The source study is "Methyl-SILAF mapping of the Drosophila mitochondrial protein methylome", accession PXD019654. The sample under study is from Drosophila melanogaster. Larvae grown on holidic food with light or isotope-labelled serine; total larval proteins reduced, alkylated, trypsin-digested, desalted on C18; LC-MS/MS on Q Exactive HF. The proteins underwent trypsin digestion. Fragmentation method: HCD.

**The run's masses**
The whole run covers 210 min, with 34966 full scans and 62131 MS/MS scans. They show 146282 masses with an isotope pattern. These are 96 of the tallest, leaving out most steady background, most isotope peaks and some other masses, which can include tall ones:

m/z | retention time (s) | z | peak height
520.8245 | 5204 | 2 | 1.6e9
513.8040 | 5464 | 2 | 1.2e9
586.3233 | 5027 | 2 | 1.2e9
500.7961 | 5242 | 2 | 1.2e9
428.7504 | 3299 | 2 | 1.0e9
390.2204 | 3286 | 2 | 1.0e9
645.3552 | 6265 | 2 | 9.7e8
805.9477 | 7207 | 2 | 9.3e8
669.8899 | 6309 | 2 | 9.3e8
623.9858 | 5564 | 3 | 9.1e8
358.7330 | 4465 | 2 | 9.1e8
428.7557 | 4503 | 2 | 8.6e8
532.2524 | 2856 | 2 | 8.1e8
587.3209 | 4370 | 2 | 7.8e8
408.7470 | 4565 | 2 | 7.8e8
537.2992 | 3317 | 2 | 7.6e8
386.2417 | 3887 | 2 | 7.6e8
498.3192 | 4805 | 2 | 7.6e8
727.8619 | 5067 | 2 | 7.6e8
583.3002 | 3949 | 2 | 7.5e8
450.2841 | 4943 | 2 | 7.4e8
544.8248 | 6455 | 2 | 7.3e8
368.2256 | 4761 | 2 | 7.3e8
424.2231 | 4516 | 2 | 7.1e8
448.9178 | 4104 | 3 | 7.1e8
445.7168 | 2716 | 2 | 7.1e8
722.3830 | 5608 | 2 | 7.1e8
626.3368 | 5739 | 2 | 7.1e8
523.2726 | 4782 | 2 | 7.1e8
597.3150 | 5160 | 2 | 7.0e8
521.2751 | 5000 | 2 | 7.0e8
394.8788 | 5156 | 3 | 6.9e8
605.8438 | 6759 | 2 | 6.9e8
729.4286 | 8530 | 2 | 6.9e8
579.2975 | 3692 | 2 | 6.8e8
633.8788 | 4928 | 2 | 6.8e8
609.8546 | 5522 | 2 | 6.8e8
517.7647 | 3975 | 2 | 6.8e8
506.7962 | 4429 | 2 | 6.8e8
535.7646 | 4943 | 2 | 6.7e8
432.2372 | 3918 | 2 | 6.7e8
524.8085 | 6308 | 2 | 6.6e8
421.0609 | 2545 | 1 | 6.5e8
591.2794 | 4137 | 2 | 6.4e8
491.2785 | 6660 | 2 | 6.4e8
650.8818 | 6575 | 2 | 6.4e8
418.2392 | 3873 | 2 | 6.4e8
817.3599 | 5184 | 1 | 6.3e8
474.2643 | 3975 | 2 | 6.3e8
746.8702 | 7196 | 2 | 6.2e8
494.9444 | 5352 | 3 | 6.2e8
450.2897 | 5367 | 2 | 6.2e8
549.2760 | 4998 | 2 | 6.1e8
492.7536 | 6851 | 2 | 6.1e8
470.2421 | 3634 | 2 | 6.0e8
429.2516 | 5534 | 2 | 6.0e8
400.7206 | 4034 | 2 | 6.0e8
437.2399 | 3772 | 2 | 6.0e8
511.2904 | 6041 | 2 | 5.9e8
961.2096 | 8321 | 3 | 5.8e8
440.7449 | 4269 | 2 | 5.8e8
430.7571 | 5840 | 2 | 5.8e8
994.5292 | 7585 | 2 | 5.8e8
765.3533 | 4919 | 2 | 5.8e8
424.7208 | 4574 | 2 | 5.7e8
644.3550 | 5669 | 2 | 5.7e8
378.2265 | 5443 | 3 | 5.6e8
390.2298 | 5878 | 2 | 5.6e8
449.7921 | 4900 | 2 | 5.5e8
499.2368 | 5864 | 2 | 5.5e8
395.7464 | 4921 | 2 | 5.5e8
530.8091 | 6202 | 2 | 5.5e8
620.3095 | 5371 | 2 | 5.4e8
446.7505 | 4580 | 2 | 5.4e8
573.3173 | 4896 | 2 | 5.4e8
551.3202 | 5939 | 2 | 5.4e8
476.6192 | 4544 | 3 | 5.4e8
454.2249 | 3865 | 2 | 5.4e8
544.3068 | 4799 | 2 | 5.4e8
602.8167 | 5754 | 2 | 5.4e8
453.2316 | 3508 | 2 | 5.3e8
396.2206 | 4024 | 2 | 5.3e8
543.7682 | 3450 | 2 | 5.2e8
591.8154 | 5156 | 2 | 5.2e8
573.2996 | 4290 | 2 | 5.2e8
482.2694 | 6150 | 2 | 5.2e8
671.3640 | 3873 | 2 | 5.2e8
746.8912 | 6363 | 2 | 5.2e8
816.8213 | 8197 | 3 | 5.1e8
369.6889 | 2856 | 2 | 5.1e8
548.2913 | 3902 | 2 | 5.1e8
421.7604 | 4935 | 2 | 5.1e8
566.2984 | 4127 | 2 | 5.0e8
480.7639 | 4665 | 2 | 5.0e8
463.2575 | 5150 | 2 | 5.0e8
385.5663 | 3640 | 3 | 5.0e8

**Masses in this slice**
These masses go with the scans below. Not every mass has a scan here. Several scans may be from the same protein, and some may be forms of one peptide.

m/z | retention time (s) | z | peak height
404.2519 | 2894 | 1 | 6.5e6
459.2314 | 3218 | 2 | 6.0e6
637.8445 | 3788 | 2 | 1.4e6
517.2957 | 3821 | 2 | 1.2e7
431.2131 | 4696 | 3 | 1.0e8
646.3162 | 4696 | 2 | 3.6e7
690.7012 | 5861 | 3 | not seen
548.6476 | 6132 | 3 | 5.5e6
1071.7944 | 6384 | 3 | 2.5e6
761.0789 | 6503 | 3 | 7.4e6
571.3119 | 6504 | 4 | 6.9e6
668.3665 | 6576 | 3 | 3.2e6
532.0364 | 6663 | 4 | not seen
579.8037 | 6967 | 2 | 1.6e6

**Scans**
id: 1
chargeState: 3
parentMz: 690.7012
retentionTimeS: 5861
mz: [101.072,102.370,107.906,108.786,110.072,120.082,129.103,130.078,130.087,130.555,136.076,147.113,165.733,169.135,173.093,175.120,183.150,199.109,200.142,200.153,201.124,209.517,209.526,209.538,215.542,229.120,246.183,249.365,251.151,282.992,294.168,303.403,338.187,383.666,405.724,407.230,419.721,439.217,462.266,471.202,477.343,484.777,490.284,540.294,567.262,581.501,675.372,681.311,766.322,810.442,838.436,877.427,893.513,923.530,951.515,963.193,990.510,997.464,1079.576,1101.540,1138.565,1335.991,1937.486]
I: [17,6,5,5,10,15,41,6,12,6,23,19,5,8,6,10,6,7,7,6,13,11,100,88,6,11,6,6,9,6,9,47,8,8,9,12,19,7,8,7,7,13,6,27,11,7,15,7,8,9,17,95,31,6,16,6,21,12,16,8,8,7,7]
Shortlist:
#1 HRLGPNYLQIPVNC[+57.0215]PYK picked at isotope +1 (0.99)
Protein: Catalase (Cat, P17336)
Marked peaks: {"101.072": "immonium Q", "110.072": "immonium H", "129.103": "y1-H2O", "130.087": "y1-NH3", "136.076": "immonium Y", "147.113": "y1", "294.168": "b2", "338.187": "b6++", "407.230": "y3", "419.721": "b7++", "439.217": "y7++", "471.202": "int. PVNC[+57.0215]", "540.294": "b9++", "567.262": "y4", "675.372": "b6", "681.311": "y5", "810.442": "a7", "838.436": "b7", "877.427": "y7", "923.530": "a8", "951.515": "b8", "990.510": "y8", "1079.576": "b9", "1101.540": "y9-NH3"}

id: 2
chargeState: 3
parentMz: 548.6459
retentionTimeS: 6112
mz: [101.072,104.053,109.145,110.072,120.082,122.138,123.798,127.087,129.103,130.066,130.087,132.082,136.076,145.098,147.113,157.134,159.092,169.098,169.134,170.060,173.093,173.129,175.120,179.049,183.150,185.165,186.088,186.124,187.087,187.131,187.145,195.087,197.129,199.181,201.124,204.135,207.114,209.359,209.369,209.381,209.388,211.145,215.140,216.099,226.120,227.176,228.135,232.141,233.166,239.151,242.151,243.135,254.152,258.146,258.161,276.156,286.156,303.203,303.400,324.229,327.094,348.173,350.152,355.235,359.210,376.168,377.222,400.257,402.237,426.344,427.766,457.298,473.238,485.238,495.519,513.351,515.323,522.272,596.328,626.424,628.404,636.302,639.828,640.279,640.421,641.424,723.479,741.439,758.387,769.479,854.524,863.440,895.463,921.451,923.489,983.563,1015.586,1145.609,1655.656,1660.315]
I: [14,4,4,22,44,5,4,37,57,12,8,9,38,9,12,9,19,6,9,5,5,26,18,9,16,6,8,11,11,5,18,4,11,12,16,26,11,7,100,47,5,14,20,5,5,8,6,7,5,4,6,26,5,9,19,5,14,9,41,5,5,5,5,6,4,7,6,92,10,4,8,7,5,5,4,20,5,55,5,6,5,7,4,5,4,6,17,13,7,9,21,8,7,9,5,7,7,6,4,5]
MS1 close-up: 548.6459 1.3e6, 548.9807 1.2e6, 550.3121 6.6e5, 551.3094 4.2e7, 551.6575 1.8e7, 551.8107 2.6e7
Shortlist:
#1 VWSQKEYPLIPVGK (0.99)
Protein: Catalase (Cat, P17336)
Marked peaks: {"101.072": "immonium Q", "129.103": "y1-H2O", "130.087": "y1-NH3", "136.076": "immonium Y", "147.113": "y1", "159.092": "immonium W", "186.124": "y2-H2O", "204.135": "y2", "254.152": "int. PVG", "258.161": "a2", "286.156": "b2", "303.203": "y3", "324.229": "int. PLI", "400.257": "y4", "473.238": "int. SQKE", "626.424": "y6", "723.479": "y7", "758.387": "b6", "921.451": "b7", "1015.586": "y9"}

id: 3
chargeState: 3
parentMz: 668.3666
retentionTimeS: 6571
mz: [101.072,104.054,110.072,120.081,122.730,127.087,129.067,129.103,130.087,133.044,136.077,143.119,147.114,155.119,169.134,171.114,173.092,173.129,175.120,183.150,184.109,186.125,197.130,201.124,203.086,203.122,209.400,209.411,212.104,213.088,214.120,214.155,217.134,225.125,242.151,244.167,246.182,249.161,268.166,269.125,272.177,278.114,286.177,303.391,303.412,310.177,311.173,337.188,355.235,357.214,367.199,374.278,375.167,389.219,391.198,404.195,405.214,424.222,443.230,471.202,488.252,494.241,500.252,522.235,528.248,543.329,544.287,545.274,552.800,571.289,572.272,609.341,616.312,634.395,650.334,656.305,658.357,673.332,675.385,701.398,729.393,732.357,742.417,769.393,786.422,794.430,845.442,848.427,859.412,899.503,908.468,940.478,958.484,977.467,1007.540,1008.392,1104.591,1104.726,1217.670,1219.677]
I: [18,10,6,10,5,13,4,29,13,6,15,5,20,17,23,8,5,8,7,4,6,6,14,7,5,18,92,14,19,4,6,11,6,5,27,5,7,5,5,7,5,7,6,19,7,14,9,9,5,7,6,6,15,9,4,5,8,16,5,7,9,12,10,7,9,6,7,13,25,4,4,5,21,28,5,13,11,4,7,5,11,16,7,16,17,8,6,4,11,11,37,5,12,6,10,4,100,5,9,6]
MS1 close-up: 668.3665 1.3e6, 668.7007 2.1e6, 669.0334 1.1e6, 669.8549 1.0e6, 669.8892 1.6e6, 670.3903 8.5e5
Shortlist:
#1 LGPNYLQIPVNC[+57.0215]PYKVK (0.99)
Protein: Catalase (Cat, P17336)
Marked peaks: {"101.072": "immonium Q", "129.103": "y1-H2O", "130.087": "y1-NH3", "133.044": "immonium C(cam)", "136.077": "immonium Y", "143.119": "a2", "147.114": "y1", "171.114": "b2", "246.182": "y2", "268.166": "b3", "269.125": "int. GPN", "311.173": "int. PVN", "355.235": "int. LQI", "374.278": "y3", "375.167": "int. PNY", "389.219": "int. PYK", "391.198": "int. NYL", "405.214": "int. YLQ", "471.202": "int. PVNC[+57.0215]", "488.252": "int. PNYL", "528.248": "b5-NH3", "544.287": "y9-NH3++", "545.274": "b5", "552.800": "y9++", "609.341": "y10++", "616.312": "int. PNYLQ", "634.395": "y5", "658.357": "b6", "729.393": "int. PNYLQI", "769.393": "b7-NH3", "786.422": "b7", "794.430": "y6", "899.503": "b8", "908.468": "y7", "1007.540": "y8", "1104.591": "y9", "1217.670": "y10"}

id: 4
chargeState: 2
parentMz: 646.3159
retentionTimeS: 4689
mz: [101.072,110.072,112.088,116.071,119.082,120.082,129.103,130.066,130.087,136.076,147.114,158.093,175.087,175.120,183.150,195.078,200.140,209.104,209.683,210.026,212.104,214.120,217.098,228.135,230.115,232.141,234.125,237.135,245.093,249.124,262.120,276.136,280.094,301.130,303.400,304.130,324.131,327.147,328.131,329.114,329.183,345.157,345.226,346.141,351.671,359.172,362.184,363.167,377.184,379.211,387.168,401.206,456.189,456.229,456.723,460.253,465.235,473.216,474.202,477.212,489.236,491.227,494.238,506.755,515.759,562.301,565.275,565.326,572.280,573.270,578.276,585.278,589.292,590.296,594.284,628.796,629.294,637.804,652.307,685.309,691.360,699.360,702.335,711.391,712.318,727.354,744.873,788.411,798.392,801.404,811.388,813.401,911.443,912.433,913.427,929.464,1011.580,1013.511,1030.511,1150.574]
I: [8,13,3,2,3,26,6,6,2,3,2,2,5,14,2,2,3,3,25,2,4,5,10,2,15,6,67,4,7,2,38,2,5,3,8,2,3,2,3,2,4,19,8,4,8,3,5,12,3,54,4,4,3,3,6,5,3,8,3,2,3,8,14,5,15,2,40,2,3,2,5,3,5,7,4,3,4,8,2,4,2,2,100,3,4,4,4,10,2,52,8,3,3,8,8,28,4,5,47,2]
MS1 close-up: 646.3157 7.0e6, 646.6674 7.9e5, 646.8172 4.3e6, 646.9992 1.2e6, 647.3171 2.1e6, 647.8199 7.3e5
Shortlist:
#1 NFTQVHADFGR (0.99)
Protein: Catalase (Cat, P17336)
Marked peaks: {"101.072": "immonium Q", "110.072": "immonium H", "112.088": "immonium R-NH3", "120.082": "immonium F", "158.093": "y1-NH3", "175.120": "y1", "200.140": "int. QV-CO", "209.104": "int. HA", "212.104": "int. TQ-H2O", "228.135": "int. QV", "230.115": "int. TQ", "232.141": "y2", "234.125": "a2", "237.135": "int. VH", "245.093": "b2-NH3", "249.124": "int. FT", "262.120": "b2", "324.131": "int. HAD", "329.183": "int. TQV", "345.157": "b3-H2O", "346.141": "b3-NH3", "351.671": "y6++", "359.172": "int. FTQ-H2O", "362.184": "y3-NH3", "363.167": "b3", "377.184": "int. FTQ", "379.211": "y3", "401.206": "y7++", "456.229": "y8-H2O++", "456.723": "y8-NH3++", "465.235": "y8++", "473.216": "b4-H2O", "474.202": "b4-NH3", "477.212": "y4-NH3", "491.227": "b4", "494.238": "y4", "506.755": "y9-H2O++", "515.759": "y9++", "562.301": "a5", "565.275": "y5", "572.280": "b5-H2O", "573.270": "b5-NH3", "589.292": "y10++", "590.296": "b5", "637.804": "parent-NH3++", "685.309": "y6-NH3", "699.360": "a6", "702.335": "y6", "727.354": "b6", "798.392": "b7", "801.404": "y7", "911.443": "y8-H2O", "912.433": "y8-NH3", "913.427": "b8", "929.464": "y8", "1030.511": "y9"}

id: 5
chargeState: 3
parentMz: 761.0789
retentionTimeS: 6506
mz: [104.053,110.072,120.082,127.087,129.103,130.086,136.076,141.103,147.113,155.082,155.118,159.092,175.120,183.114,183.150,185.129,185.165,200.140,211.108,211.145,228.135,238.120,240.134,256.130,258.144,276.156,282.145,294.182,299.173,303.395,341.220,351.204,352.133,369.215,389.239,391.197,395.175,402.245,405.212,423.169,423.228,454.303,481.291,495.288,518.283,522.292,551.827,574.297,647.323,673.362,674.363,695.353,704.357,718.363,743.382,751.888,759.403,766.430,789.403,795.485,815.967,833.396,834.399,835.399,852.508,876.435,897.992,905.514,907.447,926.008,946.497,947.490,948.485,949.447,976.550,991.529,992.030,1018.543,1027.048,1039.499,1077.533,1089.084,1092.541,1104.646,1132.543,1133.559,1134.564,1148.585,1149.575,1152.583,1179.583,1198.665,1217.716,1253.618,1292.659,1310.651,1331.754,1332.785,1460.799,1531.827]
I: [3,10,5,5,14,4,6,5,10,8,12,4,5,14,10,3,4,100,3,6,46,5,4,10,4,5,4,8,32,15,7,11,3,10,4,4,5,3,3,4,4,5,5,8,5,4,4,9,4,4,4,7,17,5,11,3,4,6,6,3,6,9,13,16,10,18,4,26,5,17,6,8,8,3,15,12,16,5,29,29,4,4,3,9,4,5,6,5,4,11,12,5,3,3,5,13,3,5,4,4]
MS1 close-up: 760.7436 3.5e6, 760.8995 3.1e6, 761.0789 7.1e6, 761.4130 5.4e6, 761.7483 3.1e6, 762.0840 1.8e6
Shortlist:
#1 NIAMGYVAENLKAPGTKVEFK picked at isotope +1 (0.90)
Protein: Aminomethyltransferase (Gcst, Q5BII9)
Marked peaks: {"104.053": "immonium M", "120.082": "immonium F", "127.087": "int. PG-CO", "129.103": "y1-H2O", "130.086": "y1-NH3", "136.076": "immonium Y", "147.113": "y1", "155.082": "int. PG", "185.129": "int. IA", "200.140": "a2", "211.108": "b2-NH3", "228.135": "b2", "238.120": "int. PGT-H2O", "256.130": "int. PGT", "282.145": "b3-NH3", "294.182": "y2", "299.173": "b3", "352.133": "int. MGY", "391.197": "int. GYVA", "405.212": "y3-H2O", "423.169": "int. AMGY", "423.228": "y3", "522.292": "y4", "766.430": "y14++", "815.967": "y15++", "905.514": "y8", "926.008": "y17++", "949.447": "b9", "976.550": "y9", "991.529": "y18++", "992.030": "y18++ M+1", "1018.543": "y19-NH3++", "1027.048": "y19++", "1104.646": "y10"}
Likely also present: LPGTIYSAAEEIEK [z=2] - b2 211.145, y2 276.156, b4 369.215, y3 389.239, y4 518.283, y5 647.323, y6 718.363, y7 789.403, y8 876.435, y9 1039.499, y10 1152.583, y12 1310.651

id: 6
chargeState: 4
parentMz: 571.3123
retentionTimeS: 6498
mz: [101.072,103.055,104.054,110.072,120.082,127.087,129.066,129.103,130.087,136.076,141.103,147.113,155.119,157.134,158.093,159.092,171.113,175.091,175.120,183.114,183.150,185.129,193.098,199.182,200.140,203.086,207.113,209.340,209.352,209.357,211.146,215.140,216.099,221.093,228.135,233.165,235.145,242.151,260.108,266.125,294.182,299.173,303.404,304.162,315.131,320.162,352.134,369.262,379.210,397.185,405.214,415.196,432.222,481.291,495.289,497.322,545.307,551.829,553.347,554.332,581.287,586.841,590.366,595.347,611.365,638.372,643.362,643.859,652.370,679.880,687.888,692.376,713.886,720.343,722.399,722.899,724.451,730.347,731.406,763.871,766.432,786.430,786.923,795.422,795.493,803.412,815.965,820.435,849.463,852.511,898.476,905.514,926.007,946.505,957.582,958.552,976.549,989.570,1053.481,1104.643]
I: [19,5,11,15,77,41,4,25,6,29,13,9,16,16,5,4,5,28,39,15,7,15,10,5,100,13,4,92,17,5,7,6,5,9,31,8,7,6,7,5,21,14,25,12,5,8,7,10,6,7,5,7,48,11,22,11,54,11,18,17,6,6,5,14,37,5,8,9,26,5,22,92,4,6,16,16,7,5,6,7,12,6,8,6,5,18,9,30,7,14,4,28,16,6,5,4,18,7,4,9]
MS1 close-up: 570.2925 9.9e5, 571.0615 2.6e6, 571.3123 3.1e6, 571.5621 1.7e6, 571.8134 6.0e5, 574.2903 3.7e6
Shortlist:
#1 RLVQNIAGHLSNASQFLQER picked at isotope +1 (0.99)
Protein: Catalase (Cat, P17336)
Marked peaks: {"101.072": "immonium Q", "110.072": "immonium H", "120.082": "immonium F", "127.087": "b2-NH3++", "129.066": "int. AG", "157.134": "int. IA-CO", "158.093": "y1-NH3", "175.120": "y1", "185.129": "int. IA", "200.140": "int. VQ-CO", "216.099": "int. SQ", "228.135": "int. VQ", "242.151": "int. LQ", "266.125": "int. AGH", "299.173": "int. NIA", "304.162": "y2", "369.262": "b3", "379.210": "int. IAGH", "415.196": "y3-NH3", "432.222": "y3", "495.289": "b9++", "497.322": "b4", "545.307": "y4", "551.829": "b10++", "581.287": "y10-H2O++", "595.347": "b11++", "611.365": "b5", "643.362": "b12-H2O++", "643.859": "b12-NH3++", "652.370": "b12++", "687.888": "b13++", "692.376": "y5", "722.399": "b14-H2O++", "722.899": "b14-H2O++ M+1", "724.451": "b6", "731.406": "b14++", "786.430": "b15-H2O++", "786.923": "b15-NH3++", "795.493": "b7", "803.412": "y6-NH3", "820.435": "y6", "852.511": "b8", "989.570": "b9"}

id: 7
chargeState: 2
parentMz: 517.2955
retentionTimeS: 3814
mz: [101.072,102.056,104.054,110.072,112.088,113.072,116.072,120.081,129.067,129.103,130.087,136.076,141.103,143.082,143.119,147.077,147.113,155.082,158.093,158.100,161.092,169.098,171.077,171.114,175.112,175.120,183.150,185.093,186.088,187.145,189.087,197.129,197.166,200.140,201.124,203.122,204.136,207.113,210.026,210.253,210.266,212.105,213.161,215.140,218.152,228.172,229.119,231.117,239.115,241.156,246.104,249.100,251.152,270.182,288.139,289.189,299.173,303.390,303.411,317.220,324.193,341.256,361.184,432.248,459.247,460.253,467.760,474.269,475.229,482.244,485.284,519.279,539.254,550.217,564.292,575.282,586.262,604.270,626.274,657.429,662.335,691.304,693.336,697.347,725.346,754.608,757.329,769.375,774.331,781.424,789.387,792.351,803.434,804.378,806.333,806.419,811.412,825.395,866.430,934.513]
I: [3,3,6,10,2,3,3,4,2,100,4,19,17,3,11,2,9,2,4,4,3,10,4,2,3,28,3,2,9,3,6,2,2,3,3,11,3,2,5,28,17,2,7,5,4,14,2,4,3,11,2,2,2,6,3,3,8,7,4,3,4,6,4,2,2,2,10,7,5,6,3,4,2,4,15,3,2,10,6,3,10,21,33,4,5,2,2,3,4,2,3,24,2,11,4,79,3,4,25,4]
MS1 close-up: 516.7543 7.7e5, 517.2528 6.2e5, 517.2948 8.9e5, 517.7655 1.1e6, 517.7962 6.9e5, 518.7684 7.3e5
Shortlist:
#1 VKIENFQR (0.95)
Protein: Catalase (Cat, P17336)
Marked peaks: {"101.072": "immonium Q", "102.056": "immonium E", "112.088": "immonium R-NH3", "120.081": "immonium F", "158.093": "y1-NH3", "175.120": "y1", "228.172": "b2", "341.256": "b3", "459.247": "y7-NH3++", "467.760": "y7++", "564.292": "y4", "693.336": "y5", "789.387": "y6-NH3", "806.419": "y6", "934.513": "y7"}

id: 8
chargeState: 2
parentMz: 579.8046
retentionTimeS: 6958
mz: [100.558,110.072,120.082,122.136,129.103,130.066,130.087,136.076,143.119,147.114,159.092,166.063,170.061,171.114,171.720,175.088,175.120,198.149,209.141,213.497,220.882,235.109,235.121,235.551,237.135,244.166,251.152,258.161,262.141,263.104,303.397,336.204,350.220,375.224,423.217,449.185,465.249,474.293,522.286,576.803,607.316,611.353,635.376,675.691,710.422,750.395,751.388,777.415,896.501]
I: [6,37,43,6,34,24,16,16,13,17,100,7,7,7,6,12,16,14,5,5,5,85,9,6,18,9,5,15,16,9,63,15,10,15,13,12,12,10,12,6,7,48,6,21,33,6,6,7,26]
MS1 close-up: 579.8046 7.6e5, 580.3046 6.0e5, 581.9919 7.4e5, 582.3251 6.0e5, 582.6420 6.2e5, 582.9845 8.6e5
Shortlist:
#1 DFWVHVLDK (0.99)
Protein: Catalase (Cat, P17336)
Marked peaks: {"110.072": "immonium H", "120.082": "immonium F", "129.103": "y1-H2O", "130.087": "y1-NH3", "147.114": "y1", "159.092": "immonium W", "209.141": "int. VH-CO", "235.109": "a2", "237.135": "int. VH", "262.141": "y2", "263.104": "b2", "336.204": "int. VHV", "350.220": "int. HVL", "375.224": "y3", "423.217": "int. WVH", "449.185": "b3", "465.249": "int. HVLD", "474.293": "y4", "522.286": "y8++", "611.353": "y5", "710.422": "y6", "896.501": "y7"}

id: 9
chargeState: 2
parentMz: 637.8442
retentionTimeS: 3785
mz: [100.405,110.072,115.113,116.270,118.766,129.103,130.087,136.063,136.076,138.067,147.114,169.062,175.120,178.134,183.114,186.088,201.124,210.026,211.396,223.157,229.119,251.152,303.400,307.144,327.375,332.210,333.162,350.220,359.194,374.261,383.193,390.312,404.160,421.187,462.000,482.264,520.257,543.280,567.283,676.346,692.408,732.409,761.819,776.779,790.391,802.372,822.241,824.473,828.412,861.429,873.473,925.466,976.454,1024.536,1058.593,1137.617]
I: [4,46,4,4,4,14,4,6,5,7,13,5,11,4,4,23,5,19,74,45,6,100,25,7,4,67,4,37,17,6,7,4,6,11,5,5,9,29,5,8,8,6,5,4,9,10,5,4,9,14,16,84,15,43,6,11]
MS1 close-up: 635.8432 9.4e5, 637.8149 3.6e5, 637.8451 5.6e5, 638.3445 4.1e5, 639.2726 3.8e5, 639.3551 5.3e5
Shortlist:
#1 HLVPGVEPSPDK (0.99)
Protein: Catalase (Cat, P17336)
Marked peaks: {"110.072": "immonium H", "129.103": "y1-H2O", "130.087": "y1-NH3", "147.114": "y1", "201.124": "int. VE-CO", "223.157": "a2", "229.119": "int. VE", "251.152": "b2", "332.210": "b3-H2O", "350.220": "b3", "359.194": "y3", "383.193": "int. PGVE", "543.280": "y5", "567.283": "int. PGVEPS", "732.409": "b7", "828.412": "y8", "925.466": "y9", "1024.536": "y10", "1137.617": "y11"}

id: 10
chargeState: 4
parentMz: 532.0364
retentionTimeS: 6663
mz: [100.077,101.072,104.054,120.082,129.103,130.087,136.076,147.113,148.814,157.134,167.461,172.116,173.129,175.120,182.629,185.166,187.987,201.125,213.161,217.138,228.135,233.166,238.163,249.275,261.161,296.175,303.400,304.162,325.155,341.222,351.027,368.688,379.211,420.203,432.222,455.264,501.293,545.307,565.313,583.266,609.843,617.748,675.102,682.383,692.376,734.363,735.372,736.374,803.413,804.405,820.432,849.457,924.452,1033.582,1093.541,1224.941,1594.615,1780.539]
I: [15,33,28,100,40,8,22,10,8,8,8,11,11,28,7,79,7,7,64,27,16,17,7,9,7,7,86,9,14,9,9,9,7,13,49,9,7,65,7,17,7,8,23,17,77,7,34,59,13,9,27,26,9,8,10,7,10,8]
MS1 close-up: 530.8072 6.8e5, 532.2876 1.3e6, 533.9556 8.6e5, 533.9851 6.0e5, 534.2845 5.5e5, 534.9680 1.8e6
Shortlist:
#1 LVQNIAGHLSNASQFLQER (0.99)
Protein: Catalase (Cat, P17336)
Marked peaks: {"101.072": "immonium Q", "120.082": "immonium F", "173.129": "int. LS-CO", "175.120": "y1", "185.166": "a2", "201.125": "int. LS", "213.161": "b2", "228.135": "int. VQ", "233.166": "int. FL-CO", "261.161": "int. FL", "304.162": "y2", "341.222": "b3", "379.211": "int. IAGH", "432.222": "y3", "455.264": "b4", "545.307": "y4", "565.313": "b11-H2O++", "692.376": "y5", "803.413": "y6-NH3", "820.432": "y6", "1033.582": "b10"}

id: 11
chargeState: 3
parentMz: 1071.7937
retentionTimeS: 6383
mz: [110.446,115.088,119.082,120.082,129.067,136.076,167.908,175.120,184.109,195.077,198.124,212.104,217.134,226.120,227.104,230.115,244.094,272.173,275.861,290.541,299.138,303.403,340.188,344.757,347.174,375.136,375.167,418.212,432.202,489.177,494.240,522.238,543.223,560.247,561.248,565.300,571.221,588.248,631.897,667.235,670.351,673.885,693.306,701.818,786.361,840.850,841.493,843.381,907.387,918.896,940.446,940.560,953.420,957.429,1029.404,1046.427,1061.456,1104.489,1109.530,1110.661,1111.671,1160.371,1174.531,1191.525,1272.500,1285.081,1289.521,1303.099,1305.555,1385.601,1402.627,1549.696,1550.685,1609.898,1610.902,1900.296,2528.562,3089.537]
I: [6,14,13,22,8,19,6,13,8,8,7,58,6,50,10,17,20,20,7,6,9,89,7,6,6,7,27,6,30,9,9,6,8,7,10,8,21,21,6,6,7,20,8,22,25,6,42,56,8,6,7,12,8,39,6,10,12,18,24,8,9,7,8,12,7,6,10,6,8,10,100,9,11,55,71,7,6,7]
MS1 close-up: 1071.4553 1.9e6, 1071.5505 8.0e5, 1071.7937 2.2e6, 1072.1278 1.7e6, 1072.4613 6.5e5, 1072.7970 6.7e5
Shortlist:
#1 DGAMNVTDNQDGAPNYFPNSFNGPQEC[+57.0215]PR picked at isotope +1 (0.98)
Protein: Catalase (Cat, P17336)
Marked peaks: {"120.082": "immonium F", "129.067": "int. GA", "136.076": "immonium Y", "175.120": "y1", "184.109": "int. PN-CO", "198.124": "int. PQ-CO", "212.104": "int. PN", "226.120": "int. PQ", "244.094": "b3", "272.173": "y2", "299.138": "int. PNS", "375.136": "b4", "375.167": "int. PNY", "432.202": "y3", "489.177": "b5", "522.238": "int. PNYF", "560.247": "int. PNSFN", "561.248": "y4", "571.221": "b6-NH3", "588.248": "b6", "693.306": "y12-NH3++", "701.818": "y12++", "786.361": "y6", "843.381": "y7", "953.420": "y16-H2O++", "957.429": "y8", "1029.404": "b10-NH3", "1046.427": "b10", "1104.489": "y9", "1191.525": "y10", "1272.500": "b13-NH3", "1289.521": "b13", "1385.601": "y12-NH3", "1402.627": "y12", "1549.696": "y13"}

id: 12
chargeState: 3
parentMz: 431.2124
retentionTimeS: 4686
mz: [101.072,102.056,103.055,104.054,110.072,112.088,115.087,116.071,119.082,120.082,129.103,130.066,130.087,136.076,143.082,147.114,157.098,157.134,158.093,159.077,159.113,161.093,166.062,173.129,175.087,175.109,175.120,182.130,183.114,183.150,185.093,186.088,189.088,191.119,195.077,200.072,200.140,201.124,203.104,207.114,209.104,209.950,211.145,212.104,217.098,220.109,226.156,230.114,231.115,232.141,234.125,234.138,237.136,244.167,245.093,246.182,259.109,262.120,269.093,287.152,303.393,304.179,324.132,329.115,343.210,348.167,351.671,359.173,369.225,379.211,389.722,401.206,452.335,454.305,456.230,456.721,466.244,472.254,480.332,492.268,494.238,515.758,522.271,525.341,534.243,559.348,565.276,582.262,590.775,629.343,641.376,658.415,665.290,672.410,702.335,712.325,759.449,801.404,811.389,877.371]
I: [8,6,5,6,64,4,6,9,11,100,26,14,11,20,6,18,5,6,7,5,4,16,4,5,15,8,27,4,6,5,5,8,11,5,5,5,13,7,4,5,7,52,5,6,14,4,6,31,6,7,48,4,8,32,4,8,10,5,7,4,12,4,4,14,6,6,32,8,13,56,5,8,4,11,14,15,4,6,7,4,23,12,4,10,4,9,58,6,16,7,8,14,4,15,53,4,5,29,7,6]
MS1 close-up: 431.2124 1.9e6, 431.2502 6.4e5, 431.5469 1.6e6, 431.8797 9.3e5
Same neutral mass as scan 4, at another charge and at about the same time. Recurring here: scan 4's y3, y4, y5, y6, y6++, y7, y7++ and y9++.
Shortlist:
#1 NFTQVHADFGR (0.99)
Protein: Catalase (Cat, P17336)
Marked peaks: {"101.072": "immonium Q", "110.072": "immonium H", "112.088": "immonium R-NH3", "120.082": "immonium F", "158.093": "y1-NH3", "175.120": "y1", "209.104": "int. HA", "212.104": "int. TQ-H2O", "230.114": "int. TQ", "232.141": "y2", "234.125": "a2", "237.136": "int. VH", "245.093": "b2-NH3", "262.120": "b2", "324.132": "int. HAD", "351.671": "y6++", "379.211": "y3", "401.206": "y7++", "456.230": "y8-H2O++", "456.721": "y8-NH3++", "466.244": "int. TQVH", "494.238": "y4", "515.758": "y9++", "565.276": "y5", "702.335": "y6", "801.404": "y7"}

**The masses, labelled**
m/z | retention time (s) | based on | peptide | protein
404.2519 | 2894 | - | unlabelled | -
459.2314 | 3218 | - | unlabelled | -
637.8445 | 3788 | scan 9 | HLVPGVEPSPDK | Cat
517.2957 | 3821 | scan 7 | VKIENFQR | Cat
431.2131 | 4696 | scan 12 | NFTQVHADFGR | Cat
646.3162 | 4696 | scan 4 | NFTQVHADFGR | Cat
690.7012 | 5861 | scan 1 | HRLGPNYLQIPVNC[+57.0215]PYK picked at isotope +1 | Cat
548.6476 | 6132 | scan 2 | VWSQKEYPLIPVGK | Cat
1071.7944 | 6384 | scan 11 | DGAMNVTDNQDGAPNYFPNSFNGPQEC[+57.0215]PR picked at isotope +1 | Cat
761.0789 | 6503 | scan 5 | NIAMGYVAENLKAPGTKVEFK picked at isotope +1 | Gcst
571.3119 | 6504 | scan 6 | RLVQNIAGHLSNASQFLQER picked at isotope +1 | Cat
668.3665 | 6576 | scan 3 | LGPNYLQIPVNC[+57.0215]PYKVK | Cat
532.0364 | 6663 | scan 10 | LVQNIAGHLSNASQFLQER | Cat
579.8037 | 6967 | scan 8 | DFWVHVLDK | Cat

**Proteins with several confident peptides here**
- Scans 1, 2, 3, 4, 6, 7, 8, 9, 10, 11 and 12: 10 peptides of Catalase (Cat, P17336). These scans cover residues 300-313, 336-347, 362-415, 446-454, 459-478 and 482-492 of its 506 residues.